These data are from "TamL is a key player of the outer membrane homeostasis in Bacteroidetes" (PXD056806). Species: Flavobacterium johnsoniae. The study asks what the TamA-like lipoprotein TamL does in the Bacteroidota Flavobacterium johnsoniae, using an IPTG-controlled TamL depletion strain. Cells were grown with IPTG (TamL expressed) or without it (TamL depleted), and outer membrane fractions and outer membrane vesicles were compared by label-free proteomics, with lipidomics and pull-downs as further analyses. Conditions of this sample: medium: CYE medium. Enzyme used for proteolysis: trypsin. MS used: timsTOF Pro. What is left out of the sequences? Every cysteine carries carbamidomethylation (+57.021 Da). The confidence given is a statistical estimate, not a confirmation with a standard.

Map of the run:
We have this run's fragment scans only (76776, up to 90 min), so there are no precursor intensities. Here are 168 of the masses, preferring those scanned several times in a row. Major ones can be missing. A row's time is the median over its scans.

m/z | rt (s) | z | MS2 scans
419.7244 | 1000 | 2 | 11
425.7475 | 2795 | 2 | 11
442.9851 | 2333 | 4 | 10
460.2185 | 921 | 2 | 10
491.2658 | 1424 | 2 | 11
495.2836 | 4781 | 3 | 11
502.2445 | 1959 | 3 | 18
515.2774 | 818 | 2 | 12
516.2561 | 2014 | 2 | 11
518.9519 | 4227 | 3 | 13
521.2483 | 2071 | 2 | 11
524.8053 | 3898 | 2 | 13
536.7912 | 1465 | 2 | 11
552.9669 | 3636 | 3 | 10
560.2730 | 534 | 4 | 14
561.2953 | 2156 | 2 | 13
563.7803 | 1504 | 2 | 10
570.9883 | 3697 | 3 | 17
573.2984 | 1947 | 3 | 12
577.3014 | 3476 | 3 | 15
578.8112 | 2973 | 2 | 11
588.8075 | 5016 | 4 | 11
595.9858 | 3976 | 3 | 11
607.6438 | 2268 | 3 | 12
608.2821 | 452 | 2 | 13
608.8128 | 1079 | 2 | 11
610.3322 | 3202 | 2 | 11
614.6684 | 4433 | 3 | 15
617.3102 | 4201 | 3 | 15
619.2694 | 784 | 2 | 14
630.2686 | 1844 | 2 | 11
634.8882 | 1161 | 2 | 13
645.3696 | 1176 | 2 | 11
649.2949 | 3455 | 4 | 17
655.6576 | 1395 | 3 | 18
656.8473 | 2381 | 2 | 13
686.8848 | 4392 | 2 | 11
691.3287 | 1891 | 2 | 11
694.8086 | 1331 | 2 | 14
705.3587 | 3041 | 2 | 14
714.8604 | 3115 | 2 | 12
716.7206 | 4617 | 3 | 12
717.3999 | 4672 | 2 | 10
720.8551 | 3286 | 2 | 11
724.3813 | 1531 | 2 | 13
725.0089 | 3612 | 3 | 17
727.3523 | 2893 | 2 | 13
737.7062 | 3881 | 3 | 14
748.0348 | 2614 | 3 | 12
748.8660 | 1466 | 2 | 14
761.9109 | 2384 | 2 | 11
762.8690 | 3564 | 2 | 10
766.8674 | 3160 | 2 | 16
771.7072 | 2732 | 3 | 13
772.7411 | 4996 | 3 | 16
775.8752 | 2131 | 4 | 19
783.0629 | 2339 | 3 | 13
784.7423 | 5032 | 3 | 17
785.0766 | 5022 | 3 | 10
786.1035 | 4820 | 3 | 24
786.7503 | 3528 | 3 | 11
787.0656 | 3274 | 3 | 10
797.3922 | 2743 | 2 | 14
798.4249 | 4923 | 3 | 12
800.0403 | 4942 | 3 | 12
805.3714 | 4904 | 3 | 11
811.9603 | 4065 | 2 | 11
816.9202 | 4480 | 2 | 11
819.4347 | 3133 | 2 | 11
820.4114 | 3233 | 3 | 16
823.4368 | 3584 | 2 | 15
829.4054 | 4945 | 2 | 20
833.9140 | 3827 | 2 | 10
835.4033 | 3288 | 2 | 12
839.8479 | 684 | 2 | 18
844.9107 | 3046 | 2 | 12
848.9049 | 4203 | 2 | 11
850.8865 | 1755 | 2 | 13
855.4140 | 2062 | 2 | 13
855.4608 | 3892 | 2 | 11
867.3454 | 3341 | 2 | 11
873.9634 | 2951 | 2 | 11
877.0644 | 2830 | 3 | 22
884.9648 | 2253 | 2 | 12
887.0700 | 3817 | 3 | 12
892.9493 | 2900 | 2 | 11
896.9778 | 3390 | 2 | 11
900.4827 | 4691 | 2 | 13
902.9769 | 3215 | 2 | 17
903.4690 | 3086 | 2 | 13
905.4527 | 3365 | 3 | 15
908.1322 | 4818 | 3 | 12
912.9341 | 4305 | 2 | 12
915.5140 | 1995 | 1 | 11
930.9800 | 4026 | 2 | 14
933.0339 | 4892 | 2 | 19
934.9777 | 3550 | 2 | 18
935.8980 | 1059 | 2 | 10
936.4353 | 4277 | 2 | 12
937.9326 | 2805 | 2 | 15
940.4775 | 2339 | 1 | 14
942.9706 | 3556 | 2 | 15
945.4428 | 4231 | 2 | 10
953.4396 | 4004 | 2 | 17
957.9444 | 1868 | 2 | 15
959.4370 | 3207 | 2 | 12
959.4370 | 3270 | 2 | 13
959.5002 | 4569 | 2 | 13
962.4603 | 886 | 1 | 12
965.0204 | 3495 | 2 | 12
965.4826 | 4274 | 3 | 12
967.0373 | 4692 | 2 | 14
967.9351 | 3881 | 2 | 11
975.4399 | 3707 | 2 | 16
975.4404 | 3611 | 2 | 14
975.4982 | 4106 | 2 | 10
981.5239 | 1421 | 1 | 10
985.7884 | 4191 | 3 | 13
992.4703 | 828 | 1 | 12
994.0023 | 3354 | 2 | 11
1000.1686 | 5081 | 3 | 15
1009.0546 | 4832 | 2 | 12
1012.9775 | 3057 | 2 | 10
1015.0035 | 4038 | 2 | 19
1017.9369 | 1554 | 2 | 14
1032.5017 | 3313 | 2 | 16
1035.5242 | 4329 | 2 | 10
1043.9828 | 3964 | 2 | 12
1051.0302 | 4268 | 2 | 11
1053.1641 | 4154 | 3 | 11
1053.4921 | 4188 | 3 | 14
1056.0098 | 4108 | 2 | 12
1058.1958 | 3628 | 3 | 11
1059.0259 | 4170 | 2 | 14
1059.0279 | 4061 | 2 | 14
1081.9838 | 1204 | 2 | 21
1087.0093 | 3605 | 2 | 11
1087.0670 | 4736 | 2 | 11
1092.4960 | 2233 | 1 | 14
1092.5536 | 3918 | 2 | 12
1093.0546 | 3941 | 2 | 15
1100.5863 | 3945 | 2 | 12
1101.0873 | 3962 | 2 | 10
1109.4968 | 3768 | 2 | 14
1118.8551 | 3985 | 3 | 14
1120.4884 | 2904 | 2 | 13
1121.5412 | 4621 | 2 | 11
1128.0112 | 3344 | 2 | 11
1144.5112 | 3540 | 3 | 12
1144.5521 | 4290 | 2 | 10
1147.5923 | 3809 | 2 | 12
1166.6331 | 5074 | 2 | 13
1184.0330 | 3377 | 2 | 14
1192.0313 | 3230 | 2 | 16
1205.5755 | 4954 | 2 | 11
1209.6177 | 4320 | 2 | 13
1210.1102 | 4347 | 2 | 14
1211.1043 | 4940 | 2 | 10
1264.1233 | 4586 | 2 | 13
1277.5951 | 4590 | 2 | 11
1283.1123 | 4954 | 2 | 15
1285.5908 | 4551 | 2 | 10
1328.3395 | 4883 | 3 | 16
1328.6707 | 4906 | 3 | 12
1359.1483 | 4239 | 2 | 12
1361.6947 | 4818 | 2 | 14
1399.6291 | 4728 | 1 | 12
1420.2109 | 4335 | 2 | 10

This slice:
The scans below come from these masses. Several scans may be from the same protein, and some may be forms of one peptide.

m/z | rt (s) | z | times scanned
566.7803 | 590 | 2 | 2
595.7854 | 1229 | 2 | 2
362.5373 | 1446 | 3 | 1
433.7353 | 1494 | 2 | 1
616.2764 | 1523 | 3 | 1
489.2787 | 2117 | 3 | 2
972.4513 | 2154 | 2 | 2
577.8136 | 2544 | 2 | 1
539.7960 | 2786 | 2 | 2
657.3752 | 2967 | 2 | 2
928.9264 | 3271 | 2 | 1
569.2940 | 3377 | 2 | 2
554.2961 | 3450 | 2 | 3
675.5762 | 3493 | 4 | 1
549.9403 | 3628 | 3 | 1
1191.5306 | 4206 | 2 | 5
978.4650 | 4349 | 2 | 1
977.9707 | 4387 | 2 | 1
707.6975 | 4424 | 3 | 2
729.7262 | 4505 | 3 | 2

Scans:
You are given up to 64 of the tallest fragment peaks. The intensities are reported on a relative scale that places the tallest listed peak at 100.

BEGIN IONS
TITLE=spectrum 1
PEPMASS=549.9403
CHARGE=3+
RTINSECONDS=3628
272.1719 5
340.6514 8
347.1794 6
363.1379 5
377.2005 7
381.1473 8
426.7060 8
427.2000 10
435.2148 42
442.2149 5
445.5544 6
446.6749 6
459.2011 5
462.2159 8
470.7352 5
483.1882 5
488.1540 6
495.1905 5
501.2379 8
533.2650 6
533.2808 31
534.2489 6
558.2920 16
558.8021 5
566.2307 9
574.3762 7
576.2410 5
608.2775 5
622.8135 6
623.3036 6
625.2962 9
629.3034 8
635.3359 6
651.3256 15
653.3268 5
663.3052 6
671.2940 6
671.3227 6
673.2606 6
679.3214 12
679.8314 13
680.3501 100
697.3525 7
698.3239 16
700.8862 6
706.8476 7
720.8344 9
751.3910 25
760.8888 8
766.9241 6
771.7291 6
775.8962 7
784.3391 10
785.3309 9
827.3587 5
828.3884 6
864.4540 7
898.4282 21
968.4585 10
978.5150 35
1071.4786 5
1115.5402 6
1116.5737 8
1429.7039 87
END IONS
Annotated peaks: 272.1719 (y2 +PR), 533.2808 (y4 +FN), 680.3501 (y5 +F), 751.3910 (y6 +A), 978.5150 (y8 +NL), 558.2920 (y9^2+ +H), 622.8135 (y10^2+ +E), 679.8314 (y11^2+ +N), 1429.7039 (y12 +A), 784.3391 (b7), 968.4585 (b9 +LA), 1115.5402 (b10 +F), 671.3227 (y11-17^2+), 706.8476 (y12-17^2+)
Peptide: AFANEHNLAFFNPR
Confidence: almost certain, 99%

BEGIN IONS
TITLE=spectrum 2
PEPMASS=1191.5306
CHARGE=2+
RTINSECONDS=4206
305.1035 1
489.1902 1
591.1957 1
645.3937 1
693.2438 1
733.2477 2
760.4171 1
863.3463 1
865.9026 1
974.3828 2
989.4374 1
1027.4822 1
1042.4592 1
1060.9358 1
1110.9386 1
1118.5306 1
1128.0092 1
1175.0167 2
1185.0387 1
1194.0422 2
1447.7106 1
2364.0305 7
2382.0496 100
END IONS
Annotated peaks: 645.3937 (y6), 760.4171 (y7 +D), 1118.5306 (y11), 693.2438 (b7), 863.3463 (b9 +GI), 733.2477 (b8-17), 974.3828 (b11-17), 2382.0496 (precursor)
Peptide: QGN(+0.98)GDYGGIAGWSDDGADITNAVK
Confidence: about even, 60%

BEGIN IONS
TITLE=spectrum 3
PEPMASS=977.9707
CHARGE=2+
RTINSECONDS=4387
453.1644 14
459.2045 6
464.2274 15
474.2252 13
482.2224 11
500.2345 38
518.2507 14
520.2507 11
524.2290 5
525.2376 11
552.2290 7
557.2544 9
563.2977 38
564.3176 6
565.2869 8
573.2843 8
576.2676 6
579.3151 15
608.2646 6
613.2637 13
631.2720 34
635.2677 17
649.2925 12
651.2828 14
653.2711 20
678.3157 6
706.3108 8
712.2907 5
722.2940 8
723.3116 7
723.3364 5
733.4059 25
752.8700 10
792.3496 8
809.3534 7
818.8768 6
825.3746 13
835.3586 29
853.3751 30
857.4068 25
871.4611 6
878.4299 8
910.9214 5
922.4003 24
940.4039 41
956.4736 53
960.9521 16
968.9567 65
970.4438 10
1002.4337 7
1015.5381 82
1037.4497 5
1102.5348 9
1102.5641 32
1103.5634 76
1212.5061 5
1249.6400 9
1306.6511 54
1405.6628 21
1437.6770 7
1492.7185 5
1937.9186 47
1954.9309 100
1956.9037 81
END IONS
Annotated peaks: 464.2274 (y4), 563.2977 (y5 +V), 733.4059 (y7 +GL), 1015.5381 (y10 +PAN), 1102.5641 (y11 +S), 1249.6400 (y12 +F), 1306.6511 (y13 +G), 1437.6770 (y14 +M), 518.2507 (b5), 649.2925 (b6 +M), 706.3108 (b7 +G), 853.3751 (b8 +F), 940.4039 (b9 +S), 1037.4497 (b10 +P), 500.2345 (b5-18), 631.2720 (b6-18), 835.3586 (b8-18), 922.4003 (b9-18), 678.3157 (a7), 968.9567 (precursor-18^2+), 1954.9309 (precursor)
Peptide: SIDTTMGFSPANGLVMGTR
Confidence: almost certain, 99%
Another precursor seems to contribute: SYSDVTSNFVYDADFVK, charge 2, m/z 978.95; its peaks: 453.1644 (b4), 552.2290 (b5), 579.3151 (y5), 857.4068 (y7), 956.4736 (y8), 1405.6628 (y12)

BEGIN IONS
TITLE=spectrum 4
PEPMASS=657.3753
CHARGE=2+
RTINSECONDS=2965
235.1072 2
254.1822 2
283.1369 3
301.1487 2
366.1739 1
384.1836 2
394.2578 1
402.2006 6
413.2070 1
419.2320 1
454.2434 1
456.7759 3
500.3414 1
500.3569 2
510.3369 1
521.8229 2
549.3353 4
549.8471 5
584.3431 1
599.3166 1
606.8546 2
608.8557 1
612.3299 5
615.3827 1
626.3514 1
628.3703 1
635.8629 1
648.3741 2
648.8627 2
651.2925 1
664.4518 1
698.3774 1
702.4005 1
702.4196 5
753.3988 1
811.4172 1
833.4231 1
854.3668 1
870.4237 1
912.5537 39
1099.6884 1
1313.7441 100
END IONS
Annotated peaks: 500.3569 (y4), 615.3827 (y5 +D), 702.4196 (y6 +S), 912.5537 (y8 +PL), 456.7759 (y8^2+), 549.3353 (y10^2+ +GK), 606.8546 (y11^2+ +D), 402.2006 (b4), 612.3299 (b6 +PL), 384.1836 (b4-18), 584.3431 (a6), 648.3741 (precursor-18^2+), 648.8627 (precursor-17^2+), 1313.7441 (precursor), 301.1487 (int. DGK), 413.2070 (int. PLSD)
Peptide: TDGKPLSDVLIR
Confidence: almost certain, 99%

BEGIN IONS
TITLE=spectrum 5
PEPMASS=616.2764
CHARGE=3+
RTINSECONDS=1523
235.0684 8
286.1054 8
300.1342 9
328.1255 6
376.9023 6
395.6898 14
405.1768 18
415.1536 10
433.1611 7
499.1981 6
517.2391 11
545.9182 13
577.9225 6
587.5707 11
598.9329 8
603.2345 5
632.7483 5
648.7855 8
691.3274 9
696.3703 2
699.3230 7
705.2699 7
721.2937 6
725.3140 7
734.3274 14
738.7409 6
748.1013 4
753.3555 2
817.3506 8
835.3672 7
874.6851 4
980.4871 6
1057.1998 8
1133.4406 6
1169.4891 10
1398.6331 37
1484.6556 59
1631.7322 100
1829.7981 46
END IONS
Annotated peaks: 753.3555 (y6), 980.4871 (y8 +IN), 648.7855 (y11^2+ +SDN), 699.3230 (y12^2+ +T), 1484.6556 (y13 +S), 1631.7322 (y14 +F), 734.3274 (y13-17^2+)
Peptide: TNFSTSDNINYRDGDK
Confidence: highly likely, 90%

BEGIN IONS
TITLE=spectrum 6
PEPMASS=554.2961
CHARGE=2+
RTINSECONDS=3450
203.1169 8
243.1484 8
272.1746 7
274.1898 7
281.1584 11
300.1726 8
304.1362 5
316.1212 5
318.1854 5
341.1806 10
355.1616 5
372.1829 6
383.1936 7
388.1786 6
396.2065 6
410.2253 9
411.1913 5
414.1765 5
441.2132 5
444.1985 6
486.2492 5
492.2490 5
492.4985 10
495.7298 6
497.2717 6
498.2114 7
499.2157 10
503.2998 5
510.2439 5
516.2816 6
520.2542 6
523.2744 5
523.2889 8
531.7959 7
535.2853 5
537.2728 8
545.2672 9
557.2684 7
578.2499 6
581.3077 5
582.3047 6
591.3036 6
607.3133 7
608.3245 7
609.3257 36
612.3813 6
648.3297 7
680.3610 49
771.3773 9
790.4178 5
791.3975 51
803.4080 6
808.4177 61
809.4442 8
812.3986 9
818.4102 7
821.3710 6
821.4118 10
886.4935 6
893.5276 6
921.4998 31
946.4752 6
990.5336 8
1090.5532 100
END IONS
Annotated peaks: 609.3257 (y5), 680.3610 (y6 +A), 808.4177 (y7 +Q), 921.4998 (y8 +I), 300.1726 (b2 +WI), 492.2490 (y4-18), 591.3036 (y5-18), 790.4178 (y7-18), 791.3975 (y7-17), 396.2065 (y7-17^2+), 410.2253 (b3-18), 581.3077 (b5-17), 272.1746 (a2)
Peptide: WIQAVEFSK
Confidence: almost certain, 99%

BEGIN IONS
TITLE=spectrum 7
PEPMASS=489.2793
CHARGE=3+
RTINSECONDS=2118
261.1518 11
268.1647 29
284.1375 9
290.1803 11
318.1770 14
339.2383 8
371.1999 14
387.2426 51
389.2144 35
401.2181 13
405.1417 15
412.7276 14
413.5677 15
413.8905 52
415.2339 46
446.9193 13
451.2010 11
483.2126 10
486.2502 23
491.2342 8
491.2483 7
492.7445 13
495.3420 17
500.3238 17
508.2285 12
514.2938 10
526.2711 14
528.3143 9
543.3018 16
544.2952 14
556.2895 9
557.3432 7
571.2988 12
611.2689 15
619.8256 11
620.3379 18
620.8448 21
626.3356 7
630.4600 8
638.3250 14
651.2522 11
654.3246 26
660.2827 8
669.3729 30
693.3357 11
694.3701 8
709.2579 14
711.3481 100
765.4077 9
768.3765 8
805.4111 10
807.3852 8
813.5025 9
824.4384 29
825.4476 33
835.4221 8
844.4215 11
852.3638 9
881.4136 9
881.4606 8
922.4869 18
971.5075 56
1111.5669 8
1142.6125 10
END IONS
Annotated peaks: 261.1518 (y3 +GGK), 318.1770 (y4 +G), 389.2144 (y5 +A), 526.2711 (y6 +H), 654.3246 (y7 +Q), 711.3481 (y8 +G), 824.4384 (y9 +I), 412.7276 (y9^2+), 971.5075 (y10 +F), 486.2502 (y10^2+), 571.2988 (y12^2+ +GL), 619.8256 (y13^2+ +P), 669.3729 (y14^2+ +V), 268.1647 (int. PGL), 415.2339 (int. PGLF), 528.3143 (int. PGLFI)
Peptide: KVPGLFIGQHAGGGK
Confidence: almost certain, 99%

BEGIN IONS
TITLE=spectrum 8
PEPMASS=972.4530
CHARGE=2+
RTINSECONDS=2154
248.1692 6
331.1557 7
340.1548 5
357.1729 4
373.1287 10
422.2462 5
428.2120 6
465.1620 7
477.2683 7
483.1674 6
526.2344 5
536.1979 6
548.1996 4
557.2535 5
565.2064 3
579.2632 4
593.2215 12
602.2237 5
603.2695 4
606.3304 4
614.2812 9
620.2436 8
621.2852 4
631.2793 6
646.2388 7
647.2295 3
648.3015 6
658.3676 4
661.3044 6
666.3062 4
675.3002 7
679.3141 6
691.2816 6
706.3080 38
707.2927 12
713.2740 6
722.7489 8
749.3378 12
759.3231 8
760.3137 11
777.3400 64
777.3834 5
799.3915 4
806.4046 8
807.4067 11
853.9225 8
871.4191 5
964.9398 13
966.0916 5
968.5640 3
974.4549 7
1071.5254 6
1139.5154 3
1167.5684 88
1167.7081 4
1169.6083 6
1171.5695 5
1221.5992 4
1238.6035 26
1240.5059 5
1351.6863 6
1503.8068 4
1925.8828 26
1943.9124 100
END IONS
Annotated peaks: 477.2683 (y4), 806.4046 (y7 +SNQ), 1167.5684 (y10 +PTY), 1238.6035 (y11 +A), 1351.6863 (y12 +L), 465.1620 (b4), 593.2215 (b5 +Q), 706.3080 (b6 +L), 777.3400 (b7 +A), 760.3137 (b7-17), 1943.9124 (precursor), 428.2120 (int. DQLA), 536.1979 (int. YEDQ)
Peptide: GYEDQLAPTYSNQTQTK
Confidence: highly likely, 90%

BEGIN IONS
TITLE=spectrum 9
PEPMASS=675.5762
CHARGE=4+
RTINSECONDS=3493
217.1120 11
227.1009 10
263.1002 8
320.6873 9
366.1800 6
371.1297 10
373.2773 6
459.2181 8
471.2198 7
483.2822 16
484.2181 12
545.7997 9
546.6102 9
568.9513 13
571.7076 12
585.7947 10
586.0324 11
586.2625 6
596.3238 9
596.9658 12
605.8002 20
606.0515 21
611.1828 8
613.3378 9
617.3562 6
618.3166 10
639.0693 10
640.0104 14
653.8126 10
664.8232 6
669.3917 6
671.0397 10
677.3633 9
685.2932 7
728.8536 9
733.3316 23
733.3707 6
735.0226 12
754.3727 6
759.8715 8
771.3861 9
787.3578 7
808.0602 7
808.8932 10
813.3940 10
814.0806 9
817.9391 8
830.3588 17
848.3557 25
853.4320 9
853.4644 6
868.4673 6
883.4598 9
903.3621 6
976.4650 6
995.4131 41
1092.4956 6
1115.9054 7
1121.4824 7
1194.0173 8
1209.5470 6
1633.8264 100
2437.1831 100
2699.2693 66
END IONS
Annotated peaks: 617.3562 (y6), 1633.8264 (y14), 568.9513 (y15^3+ +A), 735.0226 (y19^3+), 2437.1831 (y21 +PH), 263.1002 (b2 +FD), 685.2932 (b6), 848.3557 (b7 +Y), 995.4131 (b8 +F), 759.8715 (y13-18^2+), 808.8932 (y14-17^2+), 830.3588 (b7-18), 2699.2693 (precursor), 586.2625 (int. PHTSY)
Peptide: FDPHTSYFAPEEKDRFDVNISGK
Confidence: highly likely, 90%

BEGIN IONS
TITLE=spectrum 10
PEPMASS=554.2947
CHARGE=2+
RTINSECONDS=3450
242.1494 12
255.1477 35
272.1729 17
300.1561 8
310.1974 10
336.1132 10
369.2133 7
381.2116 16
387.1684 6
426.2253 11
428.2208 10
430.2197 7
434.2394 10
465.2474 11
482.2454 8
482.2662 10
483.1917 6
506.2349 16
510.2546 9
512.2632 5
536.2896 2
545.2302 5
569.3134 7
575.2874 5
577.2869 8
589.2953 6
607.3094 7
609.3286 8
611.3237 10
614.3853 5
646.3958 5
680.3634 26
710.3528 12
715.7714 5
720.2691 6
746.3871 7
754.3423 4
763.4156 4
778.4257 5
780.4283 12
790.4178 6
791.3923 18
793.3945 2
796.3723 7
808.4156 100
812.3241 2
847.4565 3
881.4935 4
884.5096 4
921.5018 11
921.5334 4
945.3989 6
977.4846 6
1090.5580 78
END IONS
The same precursor as scan 6 and at about the same time. The peaks in common include that scan's y5, y6, y7 and y8.
Annotated peaks: 381.2116 (y3 +FSK), 510.2546 (y4 +E), 609.3286 (y5 +V), 680.3634 (y6 +A), 808.4156 (y7 +Q), 921.5018 (y8 +I), 428.2208 (b3 +WIQ), 790.4178 (y7-18), 791.3923 (y7-17), 482.2454 (b4-17), 710.3528 (b6-17), 272.1729 (a2), 300.1561 (int. AVE)
Peptide: WIQAVEFSK
Confidence: almost certain, 99%

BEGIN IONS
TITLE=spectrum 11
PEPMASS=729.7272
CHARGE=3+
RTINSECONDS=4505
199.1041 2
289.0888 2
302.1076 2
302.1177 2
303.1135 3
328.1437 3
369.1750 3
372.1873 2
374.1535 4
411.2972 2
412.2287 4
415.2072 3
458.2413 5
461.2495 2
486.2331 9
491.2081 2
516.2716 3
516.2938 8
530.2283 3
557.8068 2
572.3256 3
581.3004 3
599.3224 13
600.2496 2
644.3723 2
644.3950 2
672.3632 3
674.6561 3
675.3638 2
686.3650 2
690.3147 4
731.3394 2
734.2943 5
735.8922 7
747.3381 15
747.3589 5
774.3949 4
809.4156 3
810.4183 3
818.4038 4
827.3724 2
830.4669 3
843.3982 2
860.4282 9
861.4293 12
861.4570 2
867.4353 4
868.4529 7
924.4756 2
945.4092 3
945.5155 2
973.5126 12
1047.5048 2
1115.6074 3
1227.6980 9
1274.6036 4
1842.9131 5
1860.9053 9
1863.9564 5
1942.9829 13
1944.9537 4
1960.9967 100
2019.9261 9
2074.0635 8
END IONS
Annotated peaks: 516.2938 (y4), 644.3950 (y5 +K), 830.4669 (y6 +W), 557.8068 (y9^2+ +GIN), 1227.6980 (y10 +L), 735.8922 (y13^2+ +GAD), 1863.9564 (y16 +ETY), 1960.9967 (y17 +P), 2074.0635 (y18 +L), 774.3949 (b7), 1942.9829 (y17-18)
Peptide: ILPETYGADLGINWKPFPR
Confidence: almost certain, 99%
Another precursor seems to contribute: IADWIIGNWENK, charge 2, m/z 729.87; its peaks: 486.2331 (b4), 599.3224 (b5), 747.3381 (y6), 860.4282 (y7), 973.5126 (y8)

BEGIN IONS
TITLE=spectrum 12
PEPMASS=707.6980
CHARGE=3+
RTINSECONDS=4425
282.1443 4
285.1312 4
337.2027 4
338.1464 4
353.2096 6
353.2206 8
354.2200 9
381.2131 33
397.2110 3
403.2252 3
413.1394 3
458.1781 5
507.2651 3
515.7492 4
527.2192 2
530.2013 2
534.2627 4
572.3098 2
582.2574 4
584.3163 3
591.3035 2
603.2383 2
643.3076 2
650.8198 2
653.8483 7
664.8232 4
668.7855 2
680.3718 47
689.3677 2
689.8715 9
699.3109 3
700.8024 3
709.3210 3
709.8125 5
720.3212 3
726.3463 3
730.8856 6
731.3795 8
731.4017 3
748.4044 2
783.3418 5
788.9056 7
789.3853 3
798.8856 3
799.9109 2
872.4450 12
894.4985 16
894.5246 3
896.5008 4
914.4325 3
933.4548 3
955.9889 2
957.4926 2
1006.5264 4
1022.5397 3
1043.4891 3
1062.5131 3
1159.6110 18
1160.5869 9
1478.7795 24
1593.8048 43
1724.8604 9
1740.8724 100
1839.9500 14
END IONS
Annotated peaks: 680.3718 (y6), 894.4985 (y8 +TI), 1159.6110 (y10 +HQ), 653.8483 (y11^2+ +F), 689.3677 (y12^2+ +A), 1478.7795 (y13 +T), 1593.8048 (y14 +D), 1740.8724 (y15 +F), 1839.9500 (y16 +V), 955.9889 (y17^2+ +A), 282.1443 (b3 +(-17.03)-QVA), 381.2131 (b4 +V), 643.3076 (b6 +FD), 664.8232 (b12^2+), 730.8856 (y13-18^2+), 731.3795 (y13-17^2+), 726.3463 (b7-18), 353.2206 (a4), 338.1464 (int. EAH), 397.2110 (int. PVEA), 534.2627 (int. PVEAH)
Peptide: (-17.03)-QVAVFDTAFHQTIPVEAHK
Confidence: almost certain, 99%

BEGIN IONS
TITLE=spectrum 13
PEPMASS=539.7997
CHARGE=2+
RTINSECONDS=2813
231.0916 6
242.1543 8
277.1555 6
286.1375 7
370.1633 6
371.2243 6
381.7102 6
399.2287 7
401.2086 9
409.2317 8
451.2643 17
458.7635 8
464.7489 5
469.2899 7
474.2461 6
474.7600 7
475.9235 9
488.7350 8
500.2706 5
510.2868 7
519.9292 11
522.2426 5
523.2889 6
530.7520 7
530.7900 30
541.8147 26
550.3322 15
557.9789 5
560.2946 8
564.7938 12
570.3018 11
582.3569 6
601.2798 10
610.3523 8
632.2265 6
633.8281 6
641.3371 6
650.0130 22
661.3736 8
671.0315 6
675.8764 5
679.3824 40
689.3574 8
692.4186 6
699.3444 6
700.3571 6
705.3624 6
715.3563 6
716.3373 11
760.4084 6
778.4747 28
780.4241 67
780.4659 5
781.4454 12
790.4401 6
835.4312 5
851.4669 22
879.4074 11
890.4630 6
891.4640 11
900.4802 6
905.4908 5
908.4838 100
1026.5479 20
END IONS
Annotated peaks: 451.2643 (y3 +YIR), 550.3322 (y4 +V), 679.3824 (y5 +E), 780.4241 (y6 +T), 851.4669 (y7 +A), 908.4838 (y8 +G), 661.3736 (y5-18), 381.7102 (y6-18^2+), 890.4630 (y8-18), 891.4640 (y8-17), 530.7900 (precursor-18^2+), 277.1555 (int. YI)
Peptide: GLGATEVYIR
Confidence: almost certain, 99%

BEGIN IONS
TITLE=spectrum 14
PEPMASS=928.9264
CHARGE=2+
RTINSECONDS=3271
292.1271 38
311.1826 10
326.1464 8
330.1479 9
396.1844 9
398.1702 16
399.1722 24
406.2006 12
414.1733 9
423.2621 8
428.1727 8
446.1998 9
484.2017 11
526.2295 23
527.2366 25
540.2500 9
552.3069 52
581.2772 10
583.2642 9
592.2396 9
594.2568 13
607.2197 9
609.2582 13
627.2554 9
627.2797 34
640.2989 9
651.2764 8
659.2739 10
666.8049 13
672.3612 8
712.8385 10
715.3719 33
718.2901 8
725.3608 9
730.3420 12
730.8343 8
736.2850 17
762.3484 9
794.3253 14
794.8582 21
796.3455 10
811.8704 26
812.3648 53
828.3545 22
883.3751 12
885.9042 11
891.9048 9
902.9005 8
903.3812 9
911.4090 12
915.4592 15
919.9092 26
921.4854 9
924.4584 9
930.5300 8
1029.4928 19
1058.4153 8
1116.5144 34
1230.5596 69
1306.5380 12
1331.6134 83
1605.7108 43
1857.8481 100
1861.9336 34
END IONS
Annotated peaks: 423.2621 (y3 +LYK), 552.3069 (y4 +E), 715.3719 (y5 +Y), 1029.4928 (y8 +DQA), 1116.5144 (y9 +S), 1230.5596 (y10 +N), 1331.6134 (y11 +T), 730.3420 (y12^2+ +Q), 811.8704 (y13^2+ +Y), 398.1702 (b3 +SFY), 526.2295 (b4 +Q), 627.2797 (b5 +T), 828.3545 (b7 +NS), 1605.7108 (y13-17), 609.2582 (b5-18), 919.9092 (precursor-18^2+), 406.2006 (int. YEL), 540.2500 (int. FYQT)
Peptide: SFYQTNSDQAYELYK
Confidence: almost certain, 99%

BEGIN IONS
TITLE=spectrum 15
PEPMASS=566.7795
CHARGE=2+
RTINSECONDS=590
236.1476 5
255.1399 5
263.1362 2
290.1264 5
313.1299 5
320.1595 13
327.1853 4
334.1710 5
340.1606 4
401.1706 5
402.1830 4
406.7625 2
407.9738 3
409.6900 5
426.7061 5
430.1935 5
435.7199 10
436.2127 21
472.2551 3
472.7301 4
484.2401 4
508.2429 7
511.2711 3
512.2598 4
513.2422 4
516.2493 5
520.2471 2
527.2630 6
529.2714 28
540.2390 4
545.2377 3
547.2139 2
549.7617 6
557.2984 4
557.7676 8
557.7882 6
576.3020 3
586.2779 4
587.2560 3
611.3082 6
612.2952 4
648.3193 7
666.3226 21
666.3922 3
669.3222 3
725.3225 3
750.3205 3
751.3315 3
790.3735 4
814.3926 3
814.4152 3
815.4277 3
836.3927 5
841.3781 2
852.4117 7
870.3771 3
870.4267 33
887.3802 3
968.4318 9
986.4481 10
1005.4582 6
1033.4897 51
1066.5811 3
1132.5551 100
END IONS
Annotated peaks: 472.2551 (y4), 529.2714 (y5 +G), 666.3226 (y6 +H), 870.4267 (y8 +GF), 435.7199 (y8^2+), 1033.4897 (y9 +Y), 263.1362 (b2 +VY), 320.1595 (b3 +G), 986.4481 (b9), 511.2711 (y5-18), 648.3193 (y6-18), 852.4117 (y8-18), 426.7061 (y8-18^2+), 508.2429 (y9-18^2+), 586.2779 (b5-18), 968.4318 (b9-18), 557.7676 (precursor-18^2+), 1132.5551 (precursor)
Peptide: VYGFHGTSHK
Confidence: almost certain, 99%

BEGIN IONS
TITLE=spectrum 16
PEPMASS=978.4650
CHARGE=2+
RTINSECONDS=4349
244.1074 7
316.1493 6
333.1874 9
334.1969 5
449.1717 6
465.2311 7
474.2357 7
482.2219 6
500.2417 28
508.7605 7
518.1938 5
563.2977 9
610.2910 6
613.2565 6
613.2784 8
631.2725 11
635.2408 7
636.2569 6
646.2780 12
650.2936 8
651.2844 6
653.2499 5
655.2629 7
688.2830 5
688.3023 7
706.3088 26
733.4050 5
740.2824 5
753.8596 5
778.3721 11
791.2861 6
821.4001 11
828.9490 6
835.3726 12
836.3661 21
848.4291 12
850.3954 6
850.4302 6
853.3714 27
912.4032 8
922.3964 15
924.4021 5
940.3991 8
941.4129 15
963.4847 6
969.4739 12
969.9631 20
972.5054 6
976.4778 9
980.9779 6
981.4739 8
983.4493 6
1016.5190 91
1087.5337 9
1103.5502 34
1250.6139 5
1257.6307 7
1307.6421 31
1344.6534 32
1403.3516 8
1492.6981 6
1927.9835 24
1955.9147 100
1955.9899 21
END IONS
Relative to scan 3, the neutral mass is about 0.99 Da heavier. The peaks in common include scan 3's b7, b8, b9, y5 and y7. Moved by the same mass: scan 3's y10 to 1016.5190, y11 to 1103.5502, y12 to 1250.6139, y13 to 1307.6421.
Annotated peaks: 333.1874 (y3 +GTR), 563.2977 (y5 +VM), 733.4050 (y7 +GL), 848.4291 (y8 +N(+0.98)), 1016.5190 (y10 +PA), 508.7605 (y10^2+), 1103.5502 (y11 +S), 1250.6139 (y12 +F), 1307.6421 (y13 +G), 316.1493 (b3 +SID), 706.3088 (b7), 853.3714 (b8 +F), 940.3991 (b9 +S), 1492.6981 (b15), 500.2417 (b5-18), 631.2725 (b6-18), 688.3023 (b7-18), 835.3726 (b8-18), 922.3964 (b9-18), 969.9631 (precursor-17^2+), 1955.9147 (precursor), 449.1717 (int. DTTM)
Peptide: SIDTTMGFSPAN(+0.98)GLVMGTR
Confidence: almost certain, 98%

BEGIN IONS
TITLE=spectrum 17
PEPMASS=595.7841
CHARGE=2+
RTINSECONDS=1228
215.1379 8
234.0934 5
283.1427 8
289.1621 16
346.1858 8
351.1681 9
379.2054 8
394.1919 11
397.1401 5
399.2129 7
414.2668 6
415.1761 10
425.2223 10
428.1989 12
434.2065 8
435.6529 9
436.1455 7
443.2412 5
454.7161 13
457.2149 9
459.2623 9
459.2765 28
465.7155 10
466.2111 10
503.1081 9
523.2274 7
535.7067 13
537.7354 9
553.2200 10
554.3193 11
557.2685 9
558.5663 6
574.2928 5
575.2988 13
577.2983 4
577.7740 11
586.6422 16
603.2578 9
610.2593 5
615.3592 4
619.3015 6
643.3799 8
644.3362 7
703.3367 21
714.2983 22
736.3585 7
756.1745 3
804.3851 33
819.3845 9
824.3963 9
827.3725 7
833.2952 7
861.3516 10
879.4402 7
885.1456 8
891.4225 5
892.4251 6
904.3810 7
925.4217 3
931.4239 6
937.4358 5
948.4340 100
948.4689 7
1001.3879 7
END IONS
Annotated peaks: 289.1621 (y2 +NR), 346.1858 (y3 +G), 459.2623 (y4 +L), 574.2928 (y5 +D), 703.3367 (y6 +E), 804.3851 (y7 +T), 891.4225 (y8 +S), 948.4340 (y9 +G), 557.2685 (y5-17), 931.4239 (y9-17), 465.7155 (y9-18^2+), 466.2111 (y9-17^2+), 714.2983 (b7-18), 827.3725 (b8-18), 215.1379 (a2)
Peptide: EIGSTEDLGNR
Confidence: almost certain, 99%

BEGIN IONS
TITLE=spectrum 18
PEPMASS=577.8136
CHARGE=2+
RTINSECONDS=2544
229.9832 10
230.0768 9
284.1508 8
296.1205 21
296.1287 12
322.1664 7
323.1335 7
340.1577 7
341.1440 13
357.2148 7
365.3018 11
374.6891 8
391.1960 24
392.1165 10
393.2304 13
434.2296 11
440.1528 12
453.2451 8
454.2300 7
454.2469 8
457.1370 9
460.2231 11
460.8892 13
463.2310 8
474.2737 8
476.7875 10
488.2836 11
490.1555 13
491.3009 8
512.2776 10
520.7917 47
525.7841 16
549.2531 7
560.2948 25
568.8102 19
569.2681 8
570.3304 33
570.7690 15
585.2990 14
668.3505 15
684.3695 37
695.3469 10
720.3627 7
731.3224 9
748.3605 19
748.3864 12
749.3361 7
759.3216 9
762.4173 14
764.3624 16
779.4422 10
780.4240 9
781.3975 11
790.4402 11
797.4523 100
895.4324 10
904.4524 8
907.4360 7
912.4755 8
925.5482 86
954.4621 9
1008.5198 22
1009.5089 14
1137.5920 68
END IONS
Annotated peaks: 570.3304 (y4), 684.3695 (y5 +N), 797.4523 (y6 +I), 925.5482 (y7 +K), 520.7917 (y8^2+ +D), 230.0768 (b2 +ND), 585.2990 (b5 +KIN), 748.3605 (b6 +Y), 374.6891 (b6^2+), 895.4324 (b7 +F), 1008.5198 (b8 +L), 780.4240 (y6-17), 512.2776 (y8-17^2+), 340.1577 (b3-18), 341.1440 (b3-17), 453.2451 (b4-18), 454.2300 (b4-17), 284.1508 (b5-18^2+), 720.3627 (a6), 568.8102 (precursor-18^2+), 357.2148 (int. DKI), 391.1960 (int. INY)
Peptide: NDKINYFLK
Confidence: almost certain, 99%

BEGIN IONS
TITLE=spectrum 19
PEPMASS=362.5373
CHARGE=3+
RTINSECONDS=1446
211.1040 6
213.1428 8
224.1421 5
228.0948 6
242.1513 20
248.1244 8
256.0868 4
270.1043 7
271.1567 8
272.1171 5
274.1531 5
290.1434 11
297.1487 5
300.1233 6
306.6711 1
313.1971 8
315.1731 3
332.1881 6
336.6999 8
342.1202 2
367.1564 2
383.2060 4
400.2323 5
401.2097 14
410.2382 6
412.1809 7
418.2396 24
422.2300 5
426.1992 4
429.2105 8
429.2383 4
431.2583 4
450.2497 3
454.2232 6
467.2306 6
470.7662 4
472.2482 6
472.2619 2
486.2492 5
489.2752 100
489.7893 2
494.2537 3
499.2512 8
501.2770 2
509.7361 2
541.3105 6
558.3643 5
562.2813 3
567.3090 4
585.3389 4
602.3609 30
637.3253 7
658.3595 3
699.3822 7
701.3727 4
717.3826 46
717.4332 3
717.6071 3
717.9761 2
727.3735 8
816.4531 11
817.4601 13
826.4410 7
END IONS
Annotated peaks: nothing assigned
Peptide: unknown

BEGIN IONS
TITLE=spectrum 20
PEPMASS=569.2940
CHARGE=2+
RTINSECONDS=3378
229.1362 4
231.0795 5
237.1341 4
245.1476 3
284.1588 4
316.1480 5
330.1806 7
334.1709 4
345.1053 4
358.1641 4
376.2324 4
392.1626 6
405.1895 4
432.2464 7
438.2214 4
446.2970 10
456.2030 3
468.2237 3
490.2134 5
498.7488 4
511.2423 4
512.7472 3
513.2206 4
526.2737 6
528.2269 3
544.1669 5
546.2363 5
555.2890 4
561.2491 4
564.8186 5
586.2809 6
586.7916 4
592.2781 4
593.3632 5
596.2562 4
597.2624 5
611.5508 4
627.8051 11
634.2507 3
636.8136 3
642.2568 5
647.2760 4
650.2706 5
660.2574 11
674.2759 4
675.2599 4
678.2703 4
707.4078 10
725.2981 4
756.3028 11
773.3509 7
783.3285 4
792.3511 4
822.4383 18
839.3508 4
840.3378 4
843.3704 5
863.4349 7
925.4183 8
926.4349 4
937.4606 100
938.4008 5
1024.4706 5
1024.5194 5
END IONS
Annotated peaks: 446.2970 (y4), 593.3632 (y5 +F), 707.4078 (y6 +N), 822.4383 (y7 +D), 937.4606 (y8 +D), 316.1480 (b3 +SLD), 674.2759 (b6-18), 675.2599 (b6-17), 345.1053 (int. DDN)
Peptide: SLDDNFSVIK
Confidence: almost certain, 99%

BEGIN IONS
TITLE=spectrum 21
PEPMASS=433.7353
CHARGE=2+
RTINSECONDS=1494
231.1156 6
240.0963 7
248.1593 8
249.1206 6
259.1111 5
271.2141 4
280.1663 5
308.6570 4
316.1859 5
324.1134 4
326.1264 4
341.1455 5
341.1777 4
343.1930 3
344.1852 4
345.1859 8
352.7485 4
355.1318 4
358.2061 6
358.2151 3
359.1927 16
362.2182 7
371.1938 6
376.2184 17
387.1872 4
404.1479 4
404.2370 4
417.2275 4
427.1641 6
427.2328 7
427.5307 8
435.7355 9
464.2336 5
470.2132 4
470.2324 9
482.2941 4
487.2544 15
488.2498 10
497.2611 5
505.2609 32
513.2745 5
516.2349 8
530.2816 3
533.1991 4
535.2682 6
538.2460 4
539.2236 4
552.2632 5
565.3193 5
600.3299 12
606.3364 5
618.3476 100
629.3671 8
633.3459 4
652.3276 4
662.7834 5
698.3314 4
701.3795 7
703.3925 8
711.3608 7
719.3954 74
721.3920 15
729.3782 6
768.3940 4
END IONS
Annotated peaks: 248.1593 (y2 +TK), 376.2184 (y3 +Q), 505.2609 (y4 +E), 618.3476 (y5 +L), 719.3954 (y6 +T), 249.1206 (b2 +FT), 358.2061 (y3-18), 359.1927 (y3-17), 487.2544 (y4-18), 600.3299 (y5-18), 701.3795 (y6-18), 231.1156 (b2-18), 371.1938 (int. LEQ)
Peptide: FTLEQTK
Confidence: almost certain, 99%

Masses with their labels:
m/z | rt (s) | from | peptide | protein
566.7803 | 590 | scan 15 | VYGFHGTSHK | ackA
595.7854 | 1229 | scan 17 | EIGSTEDLGNR | 23S rRNA m(5)U-1939 methyltransferase (A0A1M5P5U8)
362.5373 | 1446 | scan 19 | unknown | -
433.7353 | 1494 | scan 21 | FTLEQTK | TonB-dependent receptor (A5FD15)
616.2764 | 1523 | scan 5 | TNFSTSDNINYRDGDK | gldJ
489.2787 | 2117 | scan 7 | KVPGLFIGQHAGGGK | TonB-dependent receptor (A5FD15)
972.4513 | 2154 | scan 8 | GYEDQLAPTYSNQTQTK | TonB-dependent receptor (A5FD15)
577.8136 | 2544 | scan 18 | NDKINYFLK | TonB-dependent receptor (A5FD15)
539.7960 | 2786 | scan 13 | GLGATEVYIR | Smr domain-containing protein (A0A1M5P6Y6)
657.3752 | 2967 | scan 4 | TDGKPLSDVLIR | TonB-dependent receptor (A5FD15)
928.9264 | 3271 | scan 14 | SFYQTNSDQAYELYK | 23S rRNA m(5)U-1939 methyltransferase (A0A1M5P5U8)
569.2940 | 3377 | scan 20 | SLDDNFSVIK | Carboxyl-terminal processing protease (A0A1M5GQG6)
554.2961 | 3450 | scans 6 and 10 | WIQAVEFSK | gldJ
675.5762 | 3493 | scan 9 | FDPHTSYFAPEEKDRFDVNISGK | Carboxyl-terminal processing protease (A0A1M5GQG6)
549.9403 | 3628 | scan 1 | AFANEHNLAFFNPR | 23S rRNA m(5)U-1939 methyltransferase (A0A1M5P5U8)
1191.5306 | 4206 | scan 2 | QGN(+0.98)GDYGGIAGWSDDGADITNAVK (uncertain) | gldJ, if the peptide is right
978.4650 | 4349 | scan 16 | SIDTTMGFSPAN(+0.98)GLVMGTR | ackA
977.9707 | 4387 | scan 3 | SIDTTMGFSPANGLVMGTR | ackA
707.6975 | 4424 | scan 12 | (-17.03)-QVAVFDTAFHQTIPVEAHK | ackA
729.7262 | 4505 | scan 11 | ILPETYGADLGINWKPFPR | TonB-dependent receptor (A5FD15)

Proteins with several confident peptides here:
- Scans 1, 14 and 17: 3 peptides of 23S rRNA m(5)U-1939 methyltransferase (SAMN05444388_105246, A0A1M5P5U8). These scans cover residues 149-159, 195-208 and 299-313 of its 470 residues.
- Scans 3, 12, 15 and 16: 3 peptides of Acetate kinase (ackA, A5FE24). These scans cover residues 142-160, 175-184 and 219-237 of its 394 residues.
- Scans 4, 7, 8, 11, 18 and 21: 6 peptides of TonB-dependent receptor (Fjoh_3901, A5FD15). These scans cover residues 28-39, 55-61, 131-145, 474-490, 504-512 and 533-551 of its 734 residues.
- Scans 5, 6 and 10: 2 peptides of GldJ (gldJ, Q8KRM8). These scans cover residues 169-177 and 438-453 of its 561 residues. Scan 2 may belong here too.
- Scans 9 and 20: 2 peptides of Carboxyl-terminal processing protease (SAMN05444388_101511, A0A1M5GQG6). These scans cover residues 216-225 and 244-266 of its 727 residues.